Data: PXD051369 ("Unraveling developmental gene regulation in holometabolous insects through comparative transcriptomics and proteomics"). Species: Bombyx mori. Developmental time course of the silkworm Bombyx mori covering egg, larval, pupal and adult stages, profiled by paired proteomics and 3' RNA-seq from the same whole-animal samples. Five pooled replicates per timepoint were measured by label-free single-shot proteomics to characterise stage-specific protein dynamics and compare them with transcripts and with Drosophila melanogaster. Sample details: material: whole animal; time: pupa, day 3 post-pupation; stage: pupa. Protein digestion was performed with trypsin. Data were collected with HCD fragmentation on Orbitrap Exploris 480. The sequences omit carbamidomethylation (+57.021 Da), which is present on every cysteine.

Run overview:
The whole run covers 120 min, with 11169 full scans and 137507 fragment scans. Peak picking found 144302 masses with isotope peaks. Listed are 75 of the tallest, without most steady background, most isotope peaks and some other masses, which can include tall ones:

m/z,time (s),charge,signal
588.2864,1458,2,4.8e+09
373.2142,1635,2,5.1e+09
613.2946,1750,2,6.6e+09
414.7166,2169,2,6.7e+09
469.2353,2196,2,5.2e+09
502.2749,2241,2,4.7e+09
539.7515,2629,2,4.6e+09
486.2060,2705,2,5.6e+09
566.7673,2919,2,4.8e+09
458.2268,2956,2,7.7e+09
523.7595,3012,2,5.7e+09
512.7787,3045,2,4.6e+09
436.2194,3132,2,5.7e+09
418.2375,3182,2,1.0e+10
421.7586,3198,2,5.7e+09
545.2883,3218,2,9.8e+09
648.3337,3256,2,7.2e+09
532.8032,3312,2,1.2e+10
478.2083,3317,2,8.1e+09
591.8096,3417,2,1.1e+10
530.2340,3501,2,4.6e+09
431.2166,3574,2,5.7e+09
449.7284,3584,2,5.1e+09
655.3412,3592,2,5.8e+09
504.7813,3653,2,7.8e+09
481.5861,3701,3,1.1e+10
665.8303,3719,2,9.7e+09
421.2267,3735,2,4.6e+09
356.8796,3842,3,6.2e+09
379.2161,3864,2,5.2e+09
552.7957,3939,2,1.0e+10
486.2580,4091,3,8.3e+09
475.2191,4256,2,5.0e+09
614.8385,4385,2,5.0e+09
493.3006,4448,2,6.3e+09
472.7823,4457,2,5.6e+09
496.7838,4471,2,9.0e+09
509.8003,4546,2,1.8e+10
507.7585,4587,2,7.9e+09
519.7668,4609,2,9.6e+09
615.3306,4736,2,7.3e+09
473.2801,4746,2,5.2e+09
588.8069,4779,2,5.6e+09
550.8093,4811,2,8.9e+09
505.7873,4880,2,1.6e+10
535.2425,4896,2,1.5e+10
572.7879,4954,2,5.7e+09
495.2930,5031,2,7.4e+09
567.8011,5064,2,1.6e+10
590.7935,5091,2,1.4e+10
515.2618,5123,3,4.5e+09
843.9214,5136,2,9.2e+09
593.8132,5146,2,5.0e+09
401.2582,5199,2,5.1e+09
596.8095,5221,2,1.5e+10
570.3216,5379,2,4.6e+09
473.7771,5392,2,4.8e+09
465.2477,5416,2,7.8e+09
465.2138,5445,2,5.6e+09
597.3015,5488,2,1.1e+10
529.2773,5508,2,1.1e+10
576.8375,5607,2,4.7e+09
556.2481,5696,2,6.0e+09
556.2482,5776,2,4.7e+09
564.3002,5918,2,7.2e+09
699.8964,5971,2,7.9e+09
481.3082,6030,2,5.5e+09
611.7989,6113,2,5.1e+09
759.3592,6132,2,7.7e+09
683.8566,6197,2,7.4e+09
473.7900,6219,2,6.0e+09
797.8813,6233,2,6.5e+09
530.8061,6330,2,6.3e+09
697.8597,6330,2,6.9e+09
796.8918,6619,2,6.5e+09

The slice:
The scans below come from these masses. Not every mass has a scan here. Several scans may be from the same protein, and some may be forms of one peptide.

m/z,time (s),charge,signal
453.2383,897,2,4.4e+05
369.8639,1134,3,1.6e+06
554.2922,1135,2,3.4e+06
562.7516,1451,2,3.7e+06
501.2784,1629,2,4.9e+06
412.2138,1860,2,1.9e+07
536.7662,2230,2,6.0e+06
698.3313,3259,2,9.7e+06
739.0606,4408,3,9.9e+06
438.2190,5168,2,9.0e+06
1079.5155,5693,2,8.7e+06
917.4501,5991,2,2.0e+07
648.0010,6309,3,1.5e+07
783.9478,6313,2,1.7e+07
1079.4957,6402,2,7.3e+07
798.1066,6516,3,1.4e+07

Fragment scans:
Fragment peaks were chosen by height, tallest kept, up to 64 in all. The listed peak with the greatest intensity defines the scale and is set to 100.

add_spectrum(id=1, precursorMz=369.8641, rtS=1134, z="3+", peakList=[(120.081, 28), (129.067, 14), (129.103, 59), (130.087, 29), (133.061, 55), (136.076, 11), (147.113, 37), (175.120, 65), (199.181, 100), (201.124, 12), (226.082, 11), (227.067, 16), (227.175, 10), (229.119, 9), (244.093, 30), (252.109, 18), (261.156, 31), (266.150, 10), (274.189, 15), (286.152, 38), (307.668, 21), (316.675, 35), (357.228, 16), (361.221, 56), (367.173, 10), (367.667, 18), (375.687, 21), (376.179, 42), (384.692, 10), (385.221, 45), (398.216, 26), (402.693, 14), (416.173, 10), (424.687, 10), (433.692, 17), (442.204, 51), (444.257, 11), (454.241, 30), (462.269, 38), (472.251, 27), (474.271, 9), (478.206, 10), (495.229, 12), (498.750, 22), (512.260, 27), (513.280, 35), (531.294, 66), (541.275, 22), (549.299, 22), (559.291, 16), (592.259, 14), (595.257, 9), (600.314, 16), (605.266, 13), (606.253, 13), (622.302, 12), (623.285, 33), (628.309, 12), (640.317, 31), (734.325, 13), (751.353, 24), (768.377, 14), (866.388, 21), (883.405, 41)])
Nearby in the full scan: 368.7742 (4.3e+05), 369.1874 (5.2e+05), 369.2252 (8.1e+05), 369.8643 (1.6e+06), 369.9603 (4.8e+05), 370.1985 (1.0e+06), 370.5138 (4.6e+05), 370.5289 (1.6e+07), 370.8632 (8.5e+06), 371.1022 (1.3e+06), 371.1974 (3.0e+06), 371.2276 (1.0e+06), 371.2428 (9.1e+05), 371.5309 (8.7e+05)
Peak labels: y1 +R 175.120, y2 +V 274.189, y3 +S 361.221, y4 +T 462.269, y5 +S 549.299, b2 +RE 286.152, b3 +V 385.221, b4 +S 472.251, b5 +S 559.291, y4-H2O 444.257, y5-H2O 531.294, y5-H2O²⁺ 266.150, b4-H2O 454.241, b5-H2O 541.275, b6-H2O 628.309, a3 357.228
Match: REVSSSTSVR (prob. 0.99)
From: Lysosomal protein NCU-G1 (A0A8R2M4Y8)
Likely co-fragmented peptide: LIDQQNHNK [z=3] - y1 147.113, b2 227.175, y2 261.156, y3 398.216, y4 512.260, y5 640.317, y6 768.377, y7 883.405

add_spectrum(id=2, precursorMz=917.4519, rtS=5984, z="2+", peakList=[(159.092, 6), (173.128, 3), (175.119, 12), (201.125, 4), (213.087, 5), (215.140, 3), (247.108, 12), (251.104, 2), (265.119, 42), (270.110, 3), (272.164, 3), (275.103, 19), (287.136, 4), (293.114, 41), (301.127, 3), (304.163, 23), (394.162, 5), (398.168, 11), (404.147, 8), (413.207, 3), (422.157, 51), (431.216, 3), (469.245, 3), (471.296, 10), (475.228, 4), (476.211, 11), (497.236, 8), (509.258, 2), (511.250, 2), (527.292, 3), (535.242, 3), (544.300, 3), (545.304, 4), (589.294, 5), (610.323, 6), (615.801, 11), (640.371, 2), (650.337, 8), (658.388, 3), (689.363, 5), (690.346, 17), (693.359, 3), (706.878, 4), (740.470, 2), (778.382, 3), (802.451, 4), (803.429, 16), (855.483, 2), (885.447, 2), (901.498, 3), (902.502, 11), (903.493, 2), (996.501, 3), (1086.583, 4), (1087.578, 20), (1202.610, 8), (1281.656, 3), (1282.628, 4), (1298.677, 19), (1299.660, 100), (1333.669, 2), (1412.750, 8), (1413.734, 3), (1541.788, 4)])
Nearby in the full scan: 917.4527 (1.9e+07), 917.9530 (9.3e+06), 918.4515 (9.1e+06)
Peak labels: none made
Match: unassigned

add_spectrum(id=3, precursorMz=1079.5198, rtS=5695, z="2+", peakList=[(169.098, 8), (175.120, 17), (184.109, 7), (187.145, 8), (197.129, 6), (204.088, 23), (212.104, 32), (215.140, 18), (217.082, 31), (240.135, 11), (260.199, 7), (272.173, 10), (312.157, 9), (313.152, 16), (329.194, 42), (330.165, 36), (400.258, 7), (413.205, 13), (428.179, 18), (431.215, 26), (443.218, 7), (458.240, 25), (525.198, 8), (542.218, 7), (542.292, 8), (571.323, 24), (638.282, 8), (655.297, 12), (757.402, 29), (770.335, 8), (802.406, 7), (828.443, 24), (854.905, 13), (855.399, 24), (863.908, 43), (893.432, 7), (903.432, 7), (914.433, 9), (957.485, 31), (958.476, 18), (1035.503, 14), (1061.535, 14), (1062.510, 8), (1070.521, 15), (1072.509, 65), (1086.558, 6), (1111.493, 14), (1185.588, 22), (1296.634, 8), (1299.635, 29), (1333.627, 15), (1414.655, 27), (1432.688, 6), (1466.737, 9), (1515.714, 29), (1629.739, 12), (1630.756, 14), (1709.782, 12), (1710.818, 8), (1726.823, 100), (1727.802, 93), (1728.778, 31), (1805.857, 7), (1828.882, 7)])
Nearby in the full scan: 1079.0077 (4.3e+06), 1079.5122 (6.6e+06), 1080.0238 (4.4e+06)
Peak labels: y1 +R 175.120, y2 +P 272.173, y3 +G 329.194, y4 +E 458.240, y5 +I 571.323, y6 +W 757.402, y7 +A 828.443, y8 +E 957.485, y9 +D 1072.509, y10 +I 1185.588, y11 +N 1299.635, y12 +D 1414.655, y13 +T 1515.714, y14 +N 1629.739, y15 +P 1726.823, y15²⁺ 863.908, y16²⁺ +T 914.433, b2 +TD 217.082, b3 +L 330.165, b4 +T 431.215, y15-NH3 1709.782, y15-H2O²⁺ 854.905, y15-NH3²⁺ 855.399, b3-H2O 312.157, b4-H2O 413.205, internal PN-CO 184.109, internal LT-CO 187.145, internal LT-H2O 197.129, internal PN 212.104, internal LT 215.140, internal TPN 313.152, internal PNTD 428.179, internal PNTDN 542.218, y14 M+1 1630.756
Match: TDLTPNTDNIDEAWIEGPR selected as M+1 (prob. 0.90)
From: Uncharacterized protein (A0A8R2R075)

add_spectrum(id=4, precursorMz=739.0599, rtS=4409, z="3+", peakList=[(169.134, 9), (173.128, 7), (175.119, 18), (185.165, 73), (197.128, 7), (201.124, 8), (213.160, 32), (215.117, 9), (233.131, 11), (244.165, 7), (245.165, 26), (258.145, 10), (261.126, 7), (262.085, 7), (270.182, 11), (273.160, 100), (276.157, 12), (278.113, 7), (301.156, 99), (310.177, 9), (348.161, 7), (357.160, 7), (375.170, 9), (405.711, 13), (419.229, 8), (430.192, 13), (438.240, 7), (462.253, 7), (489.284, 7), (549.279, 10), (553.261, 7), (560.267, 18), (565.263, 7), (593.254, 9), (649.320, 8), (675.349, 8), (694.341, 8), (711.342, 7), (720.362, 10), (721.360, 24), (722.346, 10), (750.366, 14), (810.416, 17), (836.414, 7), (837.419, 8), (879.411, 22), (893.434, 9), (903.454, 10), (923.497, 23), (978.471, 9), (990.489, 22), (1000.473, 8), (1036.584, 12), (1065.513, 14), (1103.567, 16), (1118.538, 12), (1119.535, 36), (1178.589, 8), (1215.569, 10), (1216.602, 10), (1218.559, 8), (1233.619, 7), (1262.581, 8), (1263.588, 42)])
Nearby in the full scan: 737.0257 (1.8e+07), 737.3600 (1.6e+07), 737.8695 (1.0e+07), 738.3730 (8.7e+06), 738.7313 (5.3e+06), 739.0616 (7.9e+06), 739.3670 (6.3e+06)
Peak labels: none made
Match: unassigned

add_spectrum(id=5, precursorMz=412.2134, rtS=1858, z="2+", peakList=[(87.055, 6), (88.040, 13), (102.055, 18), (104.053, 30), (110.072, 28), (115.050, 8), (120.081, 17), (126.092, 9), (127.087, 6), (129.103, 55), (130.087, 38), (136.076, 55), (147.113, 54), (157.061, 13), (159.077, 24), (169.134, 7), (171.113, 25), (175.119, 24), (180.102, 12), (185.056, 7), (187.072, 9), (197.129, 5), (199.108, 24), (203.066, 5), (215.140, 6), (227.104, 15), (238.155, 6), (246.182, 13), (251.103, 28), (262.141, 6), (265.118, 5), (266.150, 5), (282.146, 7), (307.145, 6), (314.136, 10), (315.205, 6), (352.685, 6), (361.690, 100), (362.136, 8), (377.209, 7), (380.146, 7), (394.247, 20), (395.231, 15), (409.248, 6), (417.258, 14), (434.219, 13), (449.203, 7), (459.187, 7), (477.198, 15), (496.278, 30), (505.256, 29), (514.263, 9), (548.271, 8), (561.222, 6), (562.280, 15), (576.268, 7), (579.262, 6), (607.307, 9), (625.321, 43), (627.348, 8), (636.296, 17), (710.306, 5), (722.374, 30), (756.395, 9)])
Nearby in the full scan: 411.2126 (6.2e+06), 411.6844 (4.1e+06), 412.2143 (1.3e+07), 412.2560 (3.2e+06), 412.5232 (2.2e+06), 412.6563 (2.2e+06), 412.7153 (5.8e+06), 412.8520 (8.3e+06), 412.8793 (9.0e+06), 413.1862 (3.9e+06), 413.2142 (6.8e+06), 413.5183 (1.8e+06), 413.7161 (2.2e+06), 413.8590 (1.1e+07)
Peak labels: y1 +K 147.113, y2 +V 246.182, y3 +Y 409.248, y4 +S 496.278, y5 +E 625.321, y6 +P 722.374, y6²⁺ 361.690, b2 +TP 199.108, y1-H2O 129.103, y1-NH3 130.087, y5-H2O 607.307, y6-H2O²⁺ 352.685, a2 171.113, internal PE 227.104, internal SY 251.103, internal PES 314.136, internal ESY-H2O 362.136, internal ESY 380.146, internal PESY 477.198, internal PESYV 576.268, immonium E 102.055, immonium Y 136.076
Match: TPESYVK (prob. 0.99)
From: Lysosomal protein NCU-G1 (A0A8R2M4Y8)

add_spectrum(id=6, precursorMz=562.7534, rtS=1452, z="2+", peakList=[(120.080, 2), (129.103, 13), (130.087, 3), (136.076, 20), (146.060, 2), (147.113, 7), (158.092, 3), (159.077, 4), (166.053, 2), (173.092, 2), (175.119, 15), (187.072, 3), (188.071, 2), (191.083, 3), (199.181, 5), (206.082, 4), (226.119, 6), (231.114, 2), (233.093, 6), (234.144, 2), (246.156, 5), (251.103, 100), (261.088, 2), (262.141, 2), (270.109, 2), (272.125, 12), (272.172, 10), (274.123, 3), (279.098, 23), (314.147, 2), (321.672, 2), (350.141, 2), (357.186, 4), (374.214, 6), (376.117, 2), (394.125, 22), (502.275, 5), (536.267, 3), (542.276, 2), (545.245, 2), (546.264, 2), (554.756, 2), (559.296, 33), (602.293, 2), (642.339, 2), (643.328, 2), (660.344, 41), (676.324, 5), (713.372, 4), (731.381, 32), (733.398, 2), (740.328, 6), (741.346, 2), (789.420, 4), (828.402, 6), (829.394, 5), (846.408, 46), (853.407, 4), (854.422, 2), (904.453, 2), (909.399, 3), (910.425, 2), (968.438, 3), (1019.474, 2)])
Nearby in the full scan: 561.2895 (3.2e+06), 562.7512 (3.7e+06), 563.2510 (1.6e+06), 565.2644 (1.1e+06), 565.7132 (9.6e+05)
Peak labels: y1 +R 175.119, y2 +A 246.156, y3 +Q 374.214, y4 +Q 502.275, y5 +G 559.296, y6 +T 660.344, y7 +A 731.381, y8 +D 846.408, b2 +DY 279.098, b3 +D 394.125, y1-NH3 158.092, y3-NH3 357.186, y6-H2O 642.339, y6-H2O²⁺ 321.672, y7-H2O 713.372, y8-H2O 828.402, b2-H2O 261.088, b3-H2O 376.117, a2 251.103, internal TG 159.077, internal AT 173.092, internal DA 187.072, internal GQQ 314.147, immonium Y 136.076
Match: DYDATGQQAR (prob. 0.99)
From: RuvB-like helicase (A0A8R2AI03)

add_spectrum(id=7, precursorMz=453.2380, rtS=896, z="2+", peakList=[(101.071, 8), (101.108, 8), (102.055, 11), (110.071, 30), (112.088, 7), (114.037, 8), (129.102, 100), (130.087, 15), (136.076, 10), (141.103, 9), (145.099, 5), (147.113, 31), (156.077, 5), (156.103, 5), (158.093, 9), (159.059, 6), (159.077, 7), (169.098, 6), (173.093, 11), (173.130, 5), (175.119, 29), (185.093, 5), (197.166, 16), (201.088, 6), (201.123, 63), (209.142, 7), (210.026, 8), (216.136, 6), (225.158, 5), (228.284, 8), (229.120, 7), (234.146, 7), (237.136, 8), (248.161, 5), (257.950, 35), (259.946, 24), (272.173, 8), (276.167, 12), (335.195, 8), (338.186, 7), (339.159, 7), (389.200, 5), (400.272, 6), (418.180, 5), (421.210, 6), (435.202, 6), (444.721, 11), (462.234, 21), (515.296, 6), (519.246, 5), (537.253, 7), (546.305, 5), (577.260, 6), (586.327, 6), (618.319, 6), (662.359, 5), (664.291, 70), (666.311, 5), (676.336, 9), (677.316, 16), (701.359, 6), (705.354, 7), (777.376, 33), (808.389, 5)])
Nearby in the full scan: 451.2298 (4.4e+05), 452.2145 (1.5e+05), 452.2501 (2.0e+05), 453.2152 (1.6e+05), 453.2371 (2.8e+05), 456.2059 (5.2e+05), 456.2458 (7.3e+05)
Peak labels: y1 +R 175.119, y2 +T 276.167, y4 +GE 462.234, y5 +D 577.260, y6 +S 664.291, y7 +I 777.376, y1-NH3 158.093, b2-NH3 225.158, a1 101.108, immonium E 102.055, immonium R-NH3 112.088
Match: KISDGETR (prob. 0.98)
From: Calcium-transporting ATPase (100302733, C7AQP4)

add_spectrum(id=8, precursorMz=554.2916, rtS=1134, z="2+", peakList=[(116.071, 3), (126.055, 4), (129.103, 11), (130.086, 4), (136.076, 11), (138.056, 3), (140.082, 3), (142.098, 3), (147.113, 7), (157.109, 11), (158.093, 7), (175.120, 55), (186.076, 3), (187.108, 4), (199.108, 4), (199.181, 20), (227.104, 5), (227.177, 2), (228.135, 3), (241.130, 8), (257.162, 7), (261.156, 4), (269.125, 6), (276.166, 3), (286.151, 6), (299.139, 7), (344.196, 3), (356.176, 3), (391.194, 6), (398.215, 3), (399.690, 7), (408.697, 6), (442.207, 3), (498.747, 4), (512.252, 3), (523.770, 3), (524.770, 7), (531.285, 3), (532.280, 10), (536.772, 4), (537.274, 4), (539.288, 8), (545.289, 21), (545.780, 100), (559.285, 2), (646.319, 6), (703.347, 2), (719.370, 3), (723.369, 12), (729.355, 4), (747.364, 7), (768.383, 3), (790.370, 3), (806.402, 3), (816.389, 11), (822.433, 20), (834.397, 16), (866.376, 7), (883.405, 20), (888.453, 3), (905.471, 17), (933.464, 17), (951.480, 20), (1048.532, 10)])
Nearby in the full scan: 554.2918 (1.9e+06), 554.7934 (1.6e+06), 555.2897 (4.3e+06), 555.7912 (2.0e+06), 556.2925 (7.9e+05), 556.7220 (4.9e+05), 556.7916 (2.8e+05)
The same neutral mass as scan 1, in a different charge state and at about the same time. The peaks in common include scan 1's b2, b5 and y1.
Peak labels: y1 +R 175.120, y7 723.369, y8 +V 822.433, y9 +E 951.480, b2 +RE 286.151, b5 +VSS 559.285, b6 +S 646.319, b7 +T 747.364, b8 +S 834.397, b9 +V 933.464, y1-H2O 157.109, y1-NH3 158.093, y2-NH3 257.162, y3-NH3 344.196, y5-H2O 531.285, y5-NH3 532.280, b2-NH3 269.125, b7-H2O 729.355, b8-H2O 816.389, b8-H2O²⁺ 408.697, a7 719.370, a8 806.402, a9 905.471, precursor-H2O²⁺ 545.289, precursor-NH3²⁺ 545.780, internal VS 187.108
Match: REVSSSTSVR (prob. 0.99)
From: Lysosomal protein NCU-G1 (A0A8R2M4Y8)

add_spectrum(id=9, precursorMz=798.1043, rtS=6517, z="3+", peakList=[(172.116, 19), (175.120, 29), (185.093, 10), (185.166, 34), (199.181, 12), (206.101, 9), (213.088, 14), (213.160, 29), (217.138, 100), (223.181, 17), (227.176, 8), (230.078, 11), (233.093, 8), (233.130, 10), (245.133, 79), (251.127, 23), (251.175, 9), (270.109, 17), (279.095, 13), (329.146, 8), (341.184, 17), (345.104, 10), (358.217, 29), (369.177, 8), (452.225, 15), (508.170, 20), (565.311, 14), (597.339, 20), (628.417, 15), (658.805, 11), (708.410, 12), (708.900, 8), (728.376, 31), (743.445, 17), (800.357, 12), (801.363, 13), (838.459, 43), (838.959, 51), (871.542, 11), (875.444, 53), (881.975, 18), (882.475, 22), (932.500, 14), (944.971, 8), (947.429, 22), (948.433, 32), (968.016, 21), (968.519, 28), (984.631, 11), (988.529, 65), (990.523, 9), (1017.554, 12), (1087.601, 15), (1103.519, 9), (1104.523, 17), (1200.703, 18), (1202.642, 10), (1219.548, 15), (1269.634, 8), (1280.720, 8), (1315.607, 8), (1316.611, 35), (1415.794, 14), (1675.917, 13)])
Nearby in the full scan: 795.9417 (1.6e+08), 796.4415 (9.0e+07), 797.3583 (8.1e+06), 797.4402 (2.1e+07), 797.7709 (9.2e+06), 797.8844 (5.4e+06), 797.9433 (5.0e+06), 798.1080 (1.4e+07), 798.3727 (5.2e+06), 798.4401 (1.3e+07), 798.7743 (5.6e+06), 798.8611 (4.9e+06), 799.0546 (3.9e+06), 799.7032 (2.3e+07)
Peak labels: y1 +R 175.120, y5 628.417, y6 +D 743.445, y7 +K 871.542, y8 +L 984.631, y10 +SE 1200.703, y12 +SQ 1415.794, y14 +PY 1675.917, y14²⁺ 838.459, y15²⁺ +S 881.975, y16²⁺ +T 932.500, y17²⁺ +A 968.016, y18²⁺ +V 1017.554, b2 +MI 245.133, b3 +I 358.217, a2 217.138, y14²⁺ M+1 838.959, y15²⁺ M+1 882.475, y17²⁺ M+1 968.519
Match: MIIVATSPYSQSELKDILNIR selected as M+1 (prob. 0.99)
From: RuvB-like helicase (A0A8R2AI03)

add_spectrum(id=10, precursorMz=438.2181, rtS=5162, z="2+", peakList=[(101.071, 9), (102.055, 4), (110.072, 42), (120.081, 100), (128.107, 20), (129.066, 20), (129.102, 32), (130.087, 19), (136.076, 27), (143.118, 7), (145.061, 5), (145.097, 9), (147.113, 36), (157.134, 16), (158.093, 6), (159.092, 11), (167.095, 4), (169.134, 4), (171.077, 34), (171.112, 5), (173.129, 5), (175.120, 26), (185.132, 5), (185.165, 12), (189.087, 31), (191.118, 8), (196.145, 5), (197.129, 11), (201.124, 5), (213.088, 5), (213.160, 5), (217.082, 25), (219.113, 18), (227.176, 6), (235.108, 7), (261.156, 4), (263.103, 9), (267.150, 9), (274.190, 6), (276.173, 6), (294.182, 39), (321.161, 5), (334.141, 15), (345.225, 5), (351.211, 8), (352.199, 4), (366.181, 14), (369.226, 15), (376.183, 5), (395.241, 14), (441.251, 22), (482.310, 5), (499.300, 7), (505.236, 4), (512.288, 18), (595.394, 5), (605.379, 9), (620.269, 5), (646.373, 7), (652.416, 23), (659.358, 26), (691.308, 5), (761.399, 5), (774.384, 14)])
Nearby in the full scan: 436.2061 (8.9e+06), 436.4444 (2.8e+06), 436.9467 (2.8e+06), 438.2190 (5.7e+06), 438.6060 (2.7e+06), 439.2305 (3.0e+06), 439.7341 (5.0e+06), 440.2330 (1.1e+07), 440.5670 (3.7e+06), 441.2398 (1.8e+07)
Peak labels: y1 +K 147.113, y4 +DHL 512.288, y5 +F 659.358, b2 +ES 217.082, y1-H2O 129.102, y1-NH3 130.087, a1 102.055, a2 189.087, immonium H 110.072, immonium F 120.081
Match: ESFDHLK (prob. 0.30)
From: alpha-1,2-Mannosidase (A0A8R1WMD7), if the peptide is right
Likely co-fragmented peptide: QLLGIHGLLPPR [z=3] - y1 175.120, y3 369.226, y4 482.310, y5 595.394, y6 652.416

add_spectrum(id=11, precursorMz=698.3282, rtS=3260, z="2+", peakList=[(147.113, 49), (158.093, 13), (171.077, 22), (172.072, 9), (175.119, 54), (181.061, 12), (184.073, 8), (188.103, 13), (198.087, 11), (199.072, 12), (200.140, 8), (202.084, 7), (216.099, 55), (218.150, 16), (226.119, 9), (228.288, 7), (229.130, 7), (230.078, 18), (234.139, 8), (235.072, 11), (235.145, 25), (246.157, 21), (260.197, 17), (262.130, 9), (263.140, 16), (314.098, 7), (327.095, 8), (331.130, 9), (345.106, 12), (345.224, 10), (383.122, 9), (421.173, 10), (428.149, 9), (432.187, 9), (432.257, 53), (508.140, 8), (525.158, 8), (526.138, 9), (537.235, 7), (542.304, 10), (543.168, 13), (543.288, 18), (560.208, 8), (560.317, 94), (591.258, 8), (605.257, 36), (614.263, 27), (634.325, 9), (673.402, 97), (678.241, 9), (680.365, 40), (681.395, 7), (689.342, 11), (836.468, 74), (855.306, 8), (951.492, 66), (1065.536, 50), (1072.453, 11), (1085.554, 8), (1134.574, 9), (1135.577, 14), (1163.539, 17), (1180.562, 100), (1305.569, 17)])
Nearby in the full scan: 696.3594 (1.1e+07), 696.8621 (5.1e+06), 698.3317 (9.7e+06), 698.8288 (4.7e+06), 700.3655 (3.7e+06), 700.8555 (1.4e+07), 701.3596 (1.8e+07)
Peak labels: none made
Match: no peptide assigned

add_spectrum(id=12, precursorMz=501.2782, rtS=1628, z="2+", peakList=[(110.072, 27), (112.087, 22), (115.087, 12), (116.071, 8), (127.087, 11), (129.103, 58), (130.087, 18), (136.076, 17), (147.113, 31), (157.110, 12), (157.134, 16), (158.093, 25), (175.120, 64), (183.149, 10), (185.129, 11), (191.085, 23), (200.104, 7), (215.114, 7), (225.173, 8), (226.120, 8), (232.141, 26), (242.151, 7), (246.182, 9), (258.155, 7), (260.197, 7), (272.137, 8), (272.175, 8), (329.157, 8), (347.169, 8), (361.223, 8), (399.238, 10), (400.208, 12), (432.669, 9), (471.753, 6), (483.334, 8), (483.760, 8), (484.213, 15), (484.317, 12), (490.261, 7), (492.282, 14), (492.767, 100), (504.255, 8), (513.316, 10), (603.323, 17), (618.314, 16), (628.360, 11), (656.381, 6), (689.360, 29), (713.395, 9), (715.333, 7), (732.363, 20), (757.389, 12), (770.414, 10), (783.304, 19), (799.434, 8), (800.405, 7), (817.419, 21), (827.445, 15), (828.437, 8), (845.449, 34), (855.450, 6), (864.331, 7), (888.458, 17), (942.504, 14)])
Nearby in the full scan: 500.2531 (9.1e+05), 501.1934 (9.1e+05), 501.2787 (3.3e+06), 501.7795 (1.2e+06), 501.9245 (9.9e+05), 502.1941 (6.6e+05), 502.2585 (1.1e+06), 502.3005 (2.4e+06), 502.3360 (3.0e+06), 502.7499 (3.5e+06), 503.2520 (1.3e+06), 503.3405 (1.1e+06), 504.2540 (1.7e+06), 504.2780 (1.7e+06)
Peak labels: y1 +R 175.120, y2 +G 232.141, y6 504.255, y7 +V 603.323, y8 +E 732.363, y9 +I 845.449, b3 +RIE 399.238, b6 +VSA 656.381, b7 +G 713.395, b8 +G 770.414, b9 +G 827.445, y1-H2O 157.110, y1-NH3 158.093, y2-NH3 215.114, y3-NH3 272.137, y4-NH3 329.157, y8-NH3 715.333, y9-NH3 828.437, precursor-H2O²⁺ 492.282, precursor-NH3²⁺ 492.767, immonium R-NH3 112.087
Match: RIEVSAGGGR (prob. 0.99)
From: Uncharacterized protein (A0A8R2R075)

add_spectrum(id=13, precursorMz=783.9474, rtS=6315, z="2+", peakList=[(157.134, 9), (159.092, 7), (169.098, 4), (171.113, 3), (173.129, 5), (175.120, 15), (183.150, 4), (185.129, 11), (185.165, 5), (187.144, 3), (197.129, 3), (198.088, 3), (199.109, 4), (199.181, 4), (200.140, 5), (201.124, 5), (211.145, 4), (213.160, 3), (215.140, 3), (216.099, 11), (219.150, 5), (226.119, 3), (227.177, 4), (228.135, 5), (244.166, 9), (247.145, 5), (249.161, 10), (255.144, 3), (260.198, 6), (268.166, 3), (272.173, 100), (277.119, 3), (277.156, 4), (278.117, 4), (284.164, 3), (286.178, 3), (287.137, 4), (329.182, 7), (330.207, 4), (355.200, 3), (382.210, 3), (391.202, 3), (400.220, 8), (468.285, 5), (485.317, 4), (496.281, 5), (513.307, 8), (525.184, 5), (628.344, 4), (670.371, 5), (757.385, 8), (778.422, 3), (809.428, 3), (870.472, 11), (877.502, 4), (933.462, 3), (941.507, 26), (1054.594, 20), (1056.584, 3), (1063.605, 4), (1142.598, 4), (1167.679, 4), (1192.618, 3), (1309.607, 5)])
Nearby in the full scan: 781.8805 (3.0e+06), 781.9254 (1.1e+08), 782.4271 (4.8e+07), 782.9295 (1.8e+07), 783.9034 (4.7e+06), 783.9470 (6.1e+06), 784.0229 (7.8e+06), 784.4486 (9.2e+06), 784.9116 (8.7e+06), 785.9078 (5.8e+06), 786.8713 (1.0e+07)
Peak labels: y1 +R 175.120, y2 +P 272.173, y5 +QLD 628.344, y6 +E 757.385, y7 +L 870.472, y8 +A 941.507, y9 +L 1054.594, y10 +L 1167.679, b2 +LA 185.129, b3 +T 286.178, b4 +N 400.220, b5 +L 513.307, y2-NH3 255.144, b3-H2O 268.166, b4-H2O 382.210, b5-NH3 496.281, a2 157.134, internal TN-H2O 198.088, internal LL-CO 199.181, internal NL-CO 200.140, internal TN 216.099, internal LL 227.177, internal NL 228.135, internal ATN 287.137, internal TNL 329.182
Match: LATNLLALEQLDPR (prob. 0.99)
From: Uncharacterized protein (A0A8R2R075)

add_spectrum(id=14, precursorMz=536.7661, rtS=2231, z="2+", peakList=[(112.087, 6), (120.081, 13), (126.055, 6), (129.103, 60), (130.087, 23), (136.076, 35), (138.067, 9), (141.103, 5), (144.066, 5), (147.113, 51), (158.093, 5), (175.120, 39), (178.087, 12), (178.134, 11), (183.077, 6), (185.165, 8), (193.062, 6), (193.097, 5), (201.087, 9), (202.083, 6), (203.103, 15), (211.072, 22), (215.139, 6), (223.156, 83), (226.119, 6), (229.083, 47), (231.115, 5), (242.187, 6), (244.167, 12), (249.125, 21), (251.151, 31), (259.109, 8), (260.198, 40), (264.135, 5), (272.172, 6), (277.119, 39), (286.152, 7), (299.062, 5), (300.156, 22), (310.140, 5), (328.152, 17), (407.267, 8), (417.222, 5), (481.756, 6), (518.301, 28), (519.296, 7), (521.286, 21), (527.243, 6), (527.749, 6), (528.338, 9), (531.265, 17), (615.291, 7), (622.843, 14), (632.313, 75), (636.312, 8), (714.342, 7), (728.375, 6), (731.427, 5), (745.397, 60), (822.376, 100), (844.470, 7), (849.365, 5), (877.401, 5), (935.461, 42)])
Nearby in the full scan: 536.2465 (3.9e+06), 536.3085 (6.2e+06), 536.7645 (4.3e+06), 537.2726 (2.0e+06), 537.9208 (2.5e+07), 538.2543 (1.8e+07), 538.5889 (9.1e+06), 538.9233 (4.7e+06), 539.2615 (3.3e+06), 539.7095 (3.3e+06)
Peak labels: y1 +R 175.120, y4 +FAQ 521.286, y5 +D 636.312, y7 +GE 822.376, y8 +I 935.461, b2 +HI 251.151, y1-NH3 158.093, y2-NH3 286.152, a2 223.156, internal IGE 300.156, immonium R-NH3 112.087, immonium F 120.081
Match: HIGEDFAQR (prob. 0.90)
From: Ras-related protein Rab-30 (101737287, A0A8R1WFK0)

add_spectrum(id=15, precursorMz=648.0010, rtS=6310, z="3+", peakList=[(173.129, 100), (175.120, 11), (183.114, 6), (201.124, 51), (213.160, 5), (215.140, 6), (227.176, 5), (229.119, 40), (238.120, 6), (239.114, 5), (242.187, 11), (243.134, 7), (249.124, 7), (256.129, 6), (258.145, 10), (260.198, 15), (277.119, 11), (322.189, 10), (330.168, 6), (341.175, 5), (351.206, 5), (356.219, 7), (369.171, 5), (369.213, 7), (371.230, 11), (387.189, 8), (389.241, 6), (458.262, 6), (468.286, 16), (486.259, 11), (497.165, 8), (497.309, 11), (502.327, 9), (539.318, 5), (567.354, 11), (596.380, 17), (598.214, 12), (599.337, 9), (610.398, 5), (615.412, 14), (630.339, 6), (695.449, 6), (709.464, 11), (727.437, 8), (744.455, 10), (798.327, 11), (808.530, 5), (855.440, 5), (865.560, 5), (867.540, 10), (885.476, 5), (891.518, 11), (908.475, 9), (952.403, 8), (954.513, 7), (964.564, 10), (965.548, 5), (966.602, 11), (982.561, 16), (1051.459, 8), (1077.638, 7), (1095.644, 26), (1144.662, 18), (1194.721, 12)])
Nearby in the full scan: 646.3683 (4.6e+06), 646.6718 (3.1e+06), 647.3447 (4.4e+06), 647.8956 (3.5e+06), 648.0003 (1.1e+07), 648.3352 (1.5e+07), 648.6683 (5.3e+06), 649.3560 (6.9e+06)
Peak labels: y2 +IK 260.198, y3 +E 389.241, y4 +I 502.327, y5 +I 615.412, y6 +E 744.455, y7 +F 891.518, y10 +PGV 1144.662, b2 +SL 201.124, b7 798.327, b9 +PG 952.403, b10 +V 1051.459, y2-H2O 242.187, y3-H2O 371.230, y6-NH3 727.437, b2-H2O 183.114, a2 173.129, internal TPG-H2O 238.120, internal TPG 256.129, internal EII 356.219, internal DDEH 497.165
Match: SLDDEHTPGVFEIIEIK (prob. 0.99)
From: Lysosomal protein NCU-G1 (A0A8R2M4Y8)

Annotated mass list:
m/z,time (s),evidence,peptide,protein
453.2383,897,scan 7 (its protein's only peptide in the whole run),KISDGETR,Calcium-transporting ATPase (C7AQP4) (rests on one peptide)
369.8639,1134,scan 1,REVSSSTSVR,Lysosomal protein NCU-G1 (A0A8R2M4Y8)
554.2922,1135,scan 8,REVSSSTSVR,Lysosomal protein NCU-G1 (A0A8R2M4Y8)
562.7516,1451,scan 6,DYDATGQQAR,RuvB-like helicase (A0A8R2AI03)
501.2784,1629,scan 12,RIEVSAGGGR,Uncharacterized protein (A0A8R2R075)
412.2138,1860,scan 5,TPESYVK,Lysosomal protein NCU-G1 (A0A8R2M4Y8)
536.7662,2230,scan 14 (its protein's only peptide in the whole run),HIGEDFAQR,Ras-related protein Rab-30 (A0A8R1WFK0) (rests on one peptide)
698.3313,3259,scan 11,not assigned,-
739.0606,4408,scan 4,not assigned,-
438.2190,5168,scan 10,ESFDHLK (only a guess),"alpha-1,2-Mannosidase (A0A8R1WMD7), if the peptide is right"
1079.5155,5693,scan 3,TDLTPNTDNIDEAWIEGPR selected as M+1,Uncharacterized protein (A0A8R2R075)
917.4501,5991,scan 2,not assigned,-
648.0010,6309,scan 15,SLDDEHTPGVFEIIEIK,Lysosomal protein NCU-G1 (A0A8R2M4Y8)
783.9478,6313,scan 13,LATNLLALEQLDPR,Uncharacterized protein (A0A8R2R075)
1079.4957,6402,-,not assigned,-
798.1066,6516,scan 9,MIIVATSPYSQSELKDILNIR selected as M+1,RuvB-like helicase (A0A8R2AI03)

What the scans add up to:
- Scans 1, 5, 8 and 15: 3 peptides of Lysosomal protein NCU-G1 (A0A8R2M4Y8). These scans cover residues 230-253 and 271-280 of its 392 residues.
- Scans 3, 12 and 13: 3 peptides of Uncharacterized protein (A0A8R2R075). These scans cover residues 194-212, 1043-1056 and 1478-1487 of its 1771 residues.
- Scans 6 and 9: 2 peptides of RuvB-like helicase (A0A8R2AI03). These scans cover residues 213-222 and 353-373 of its 467 residues.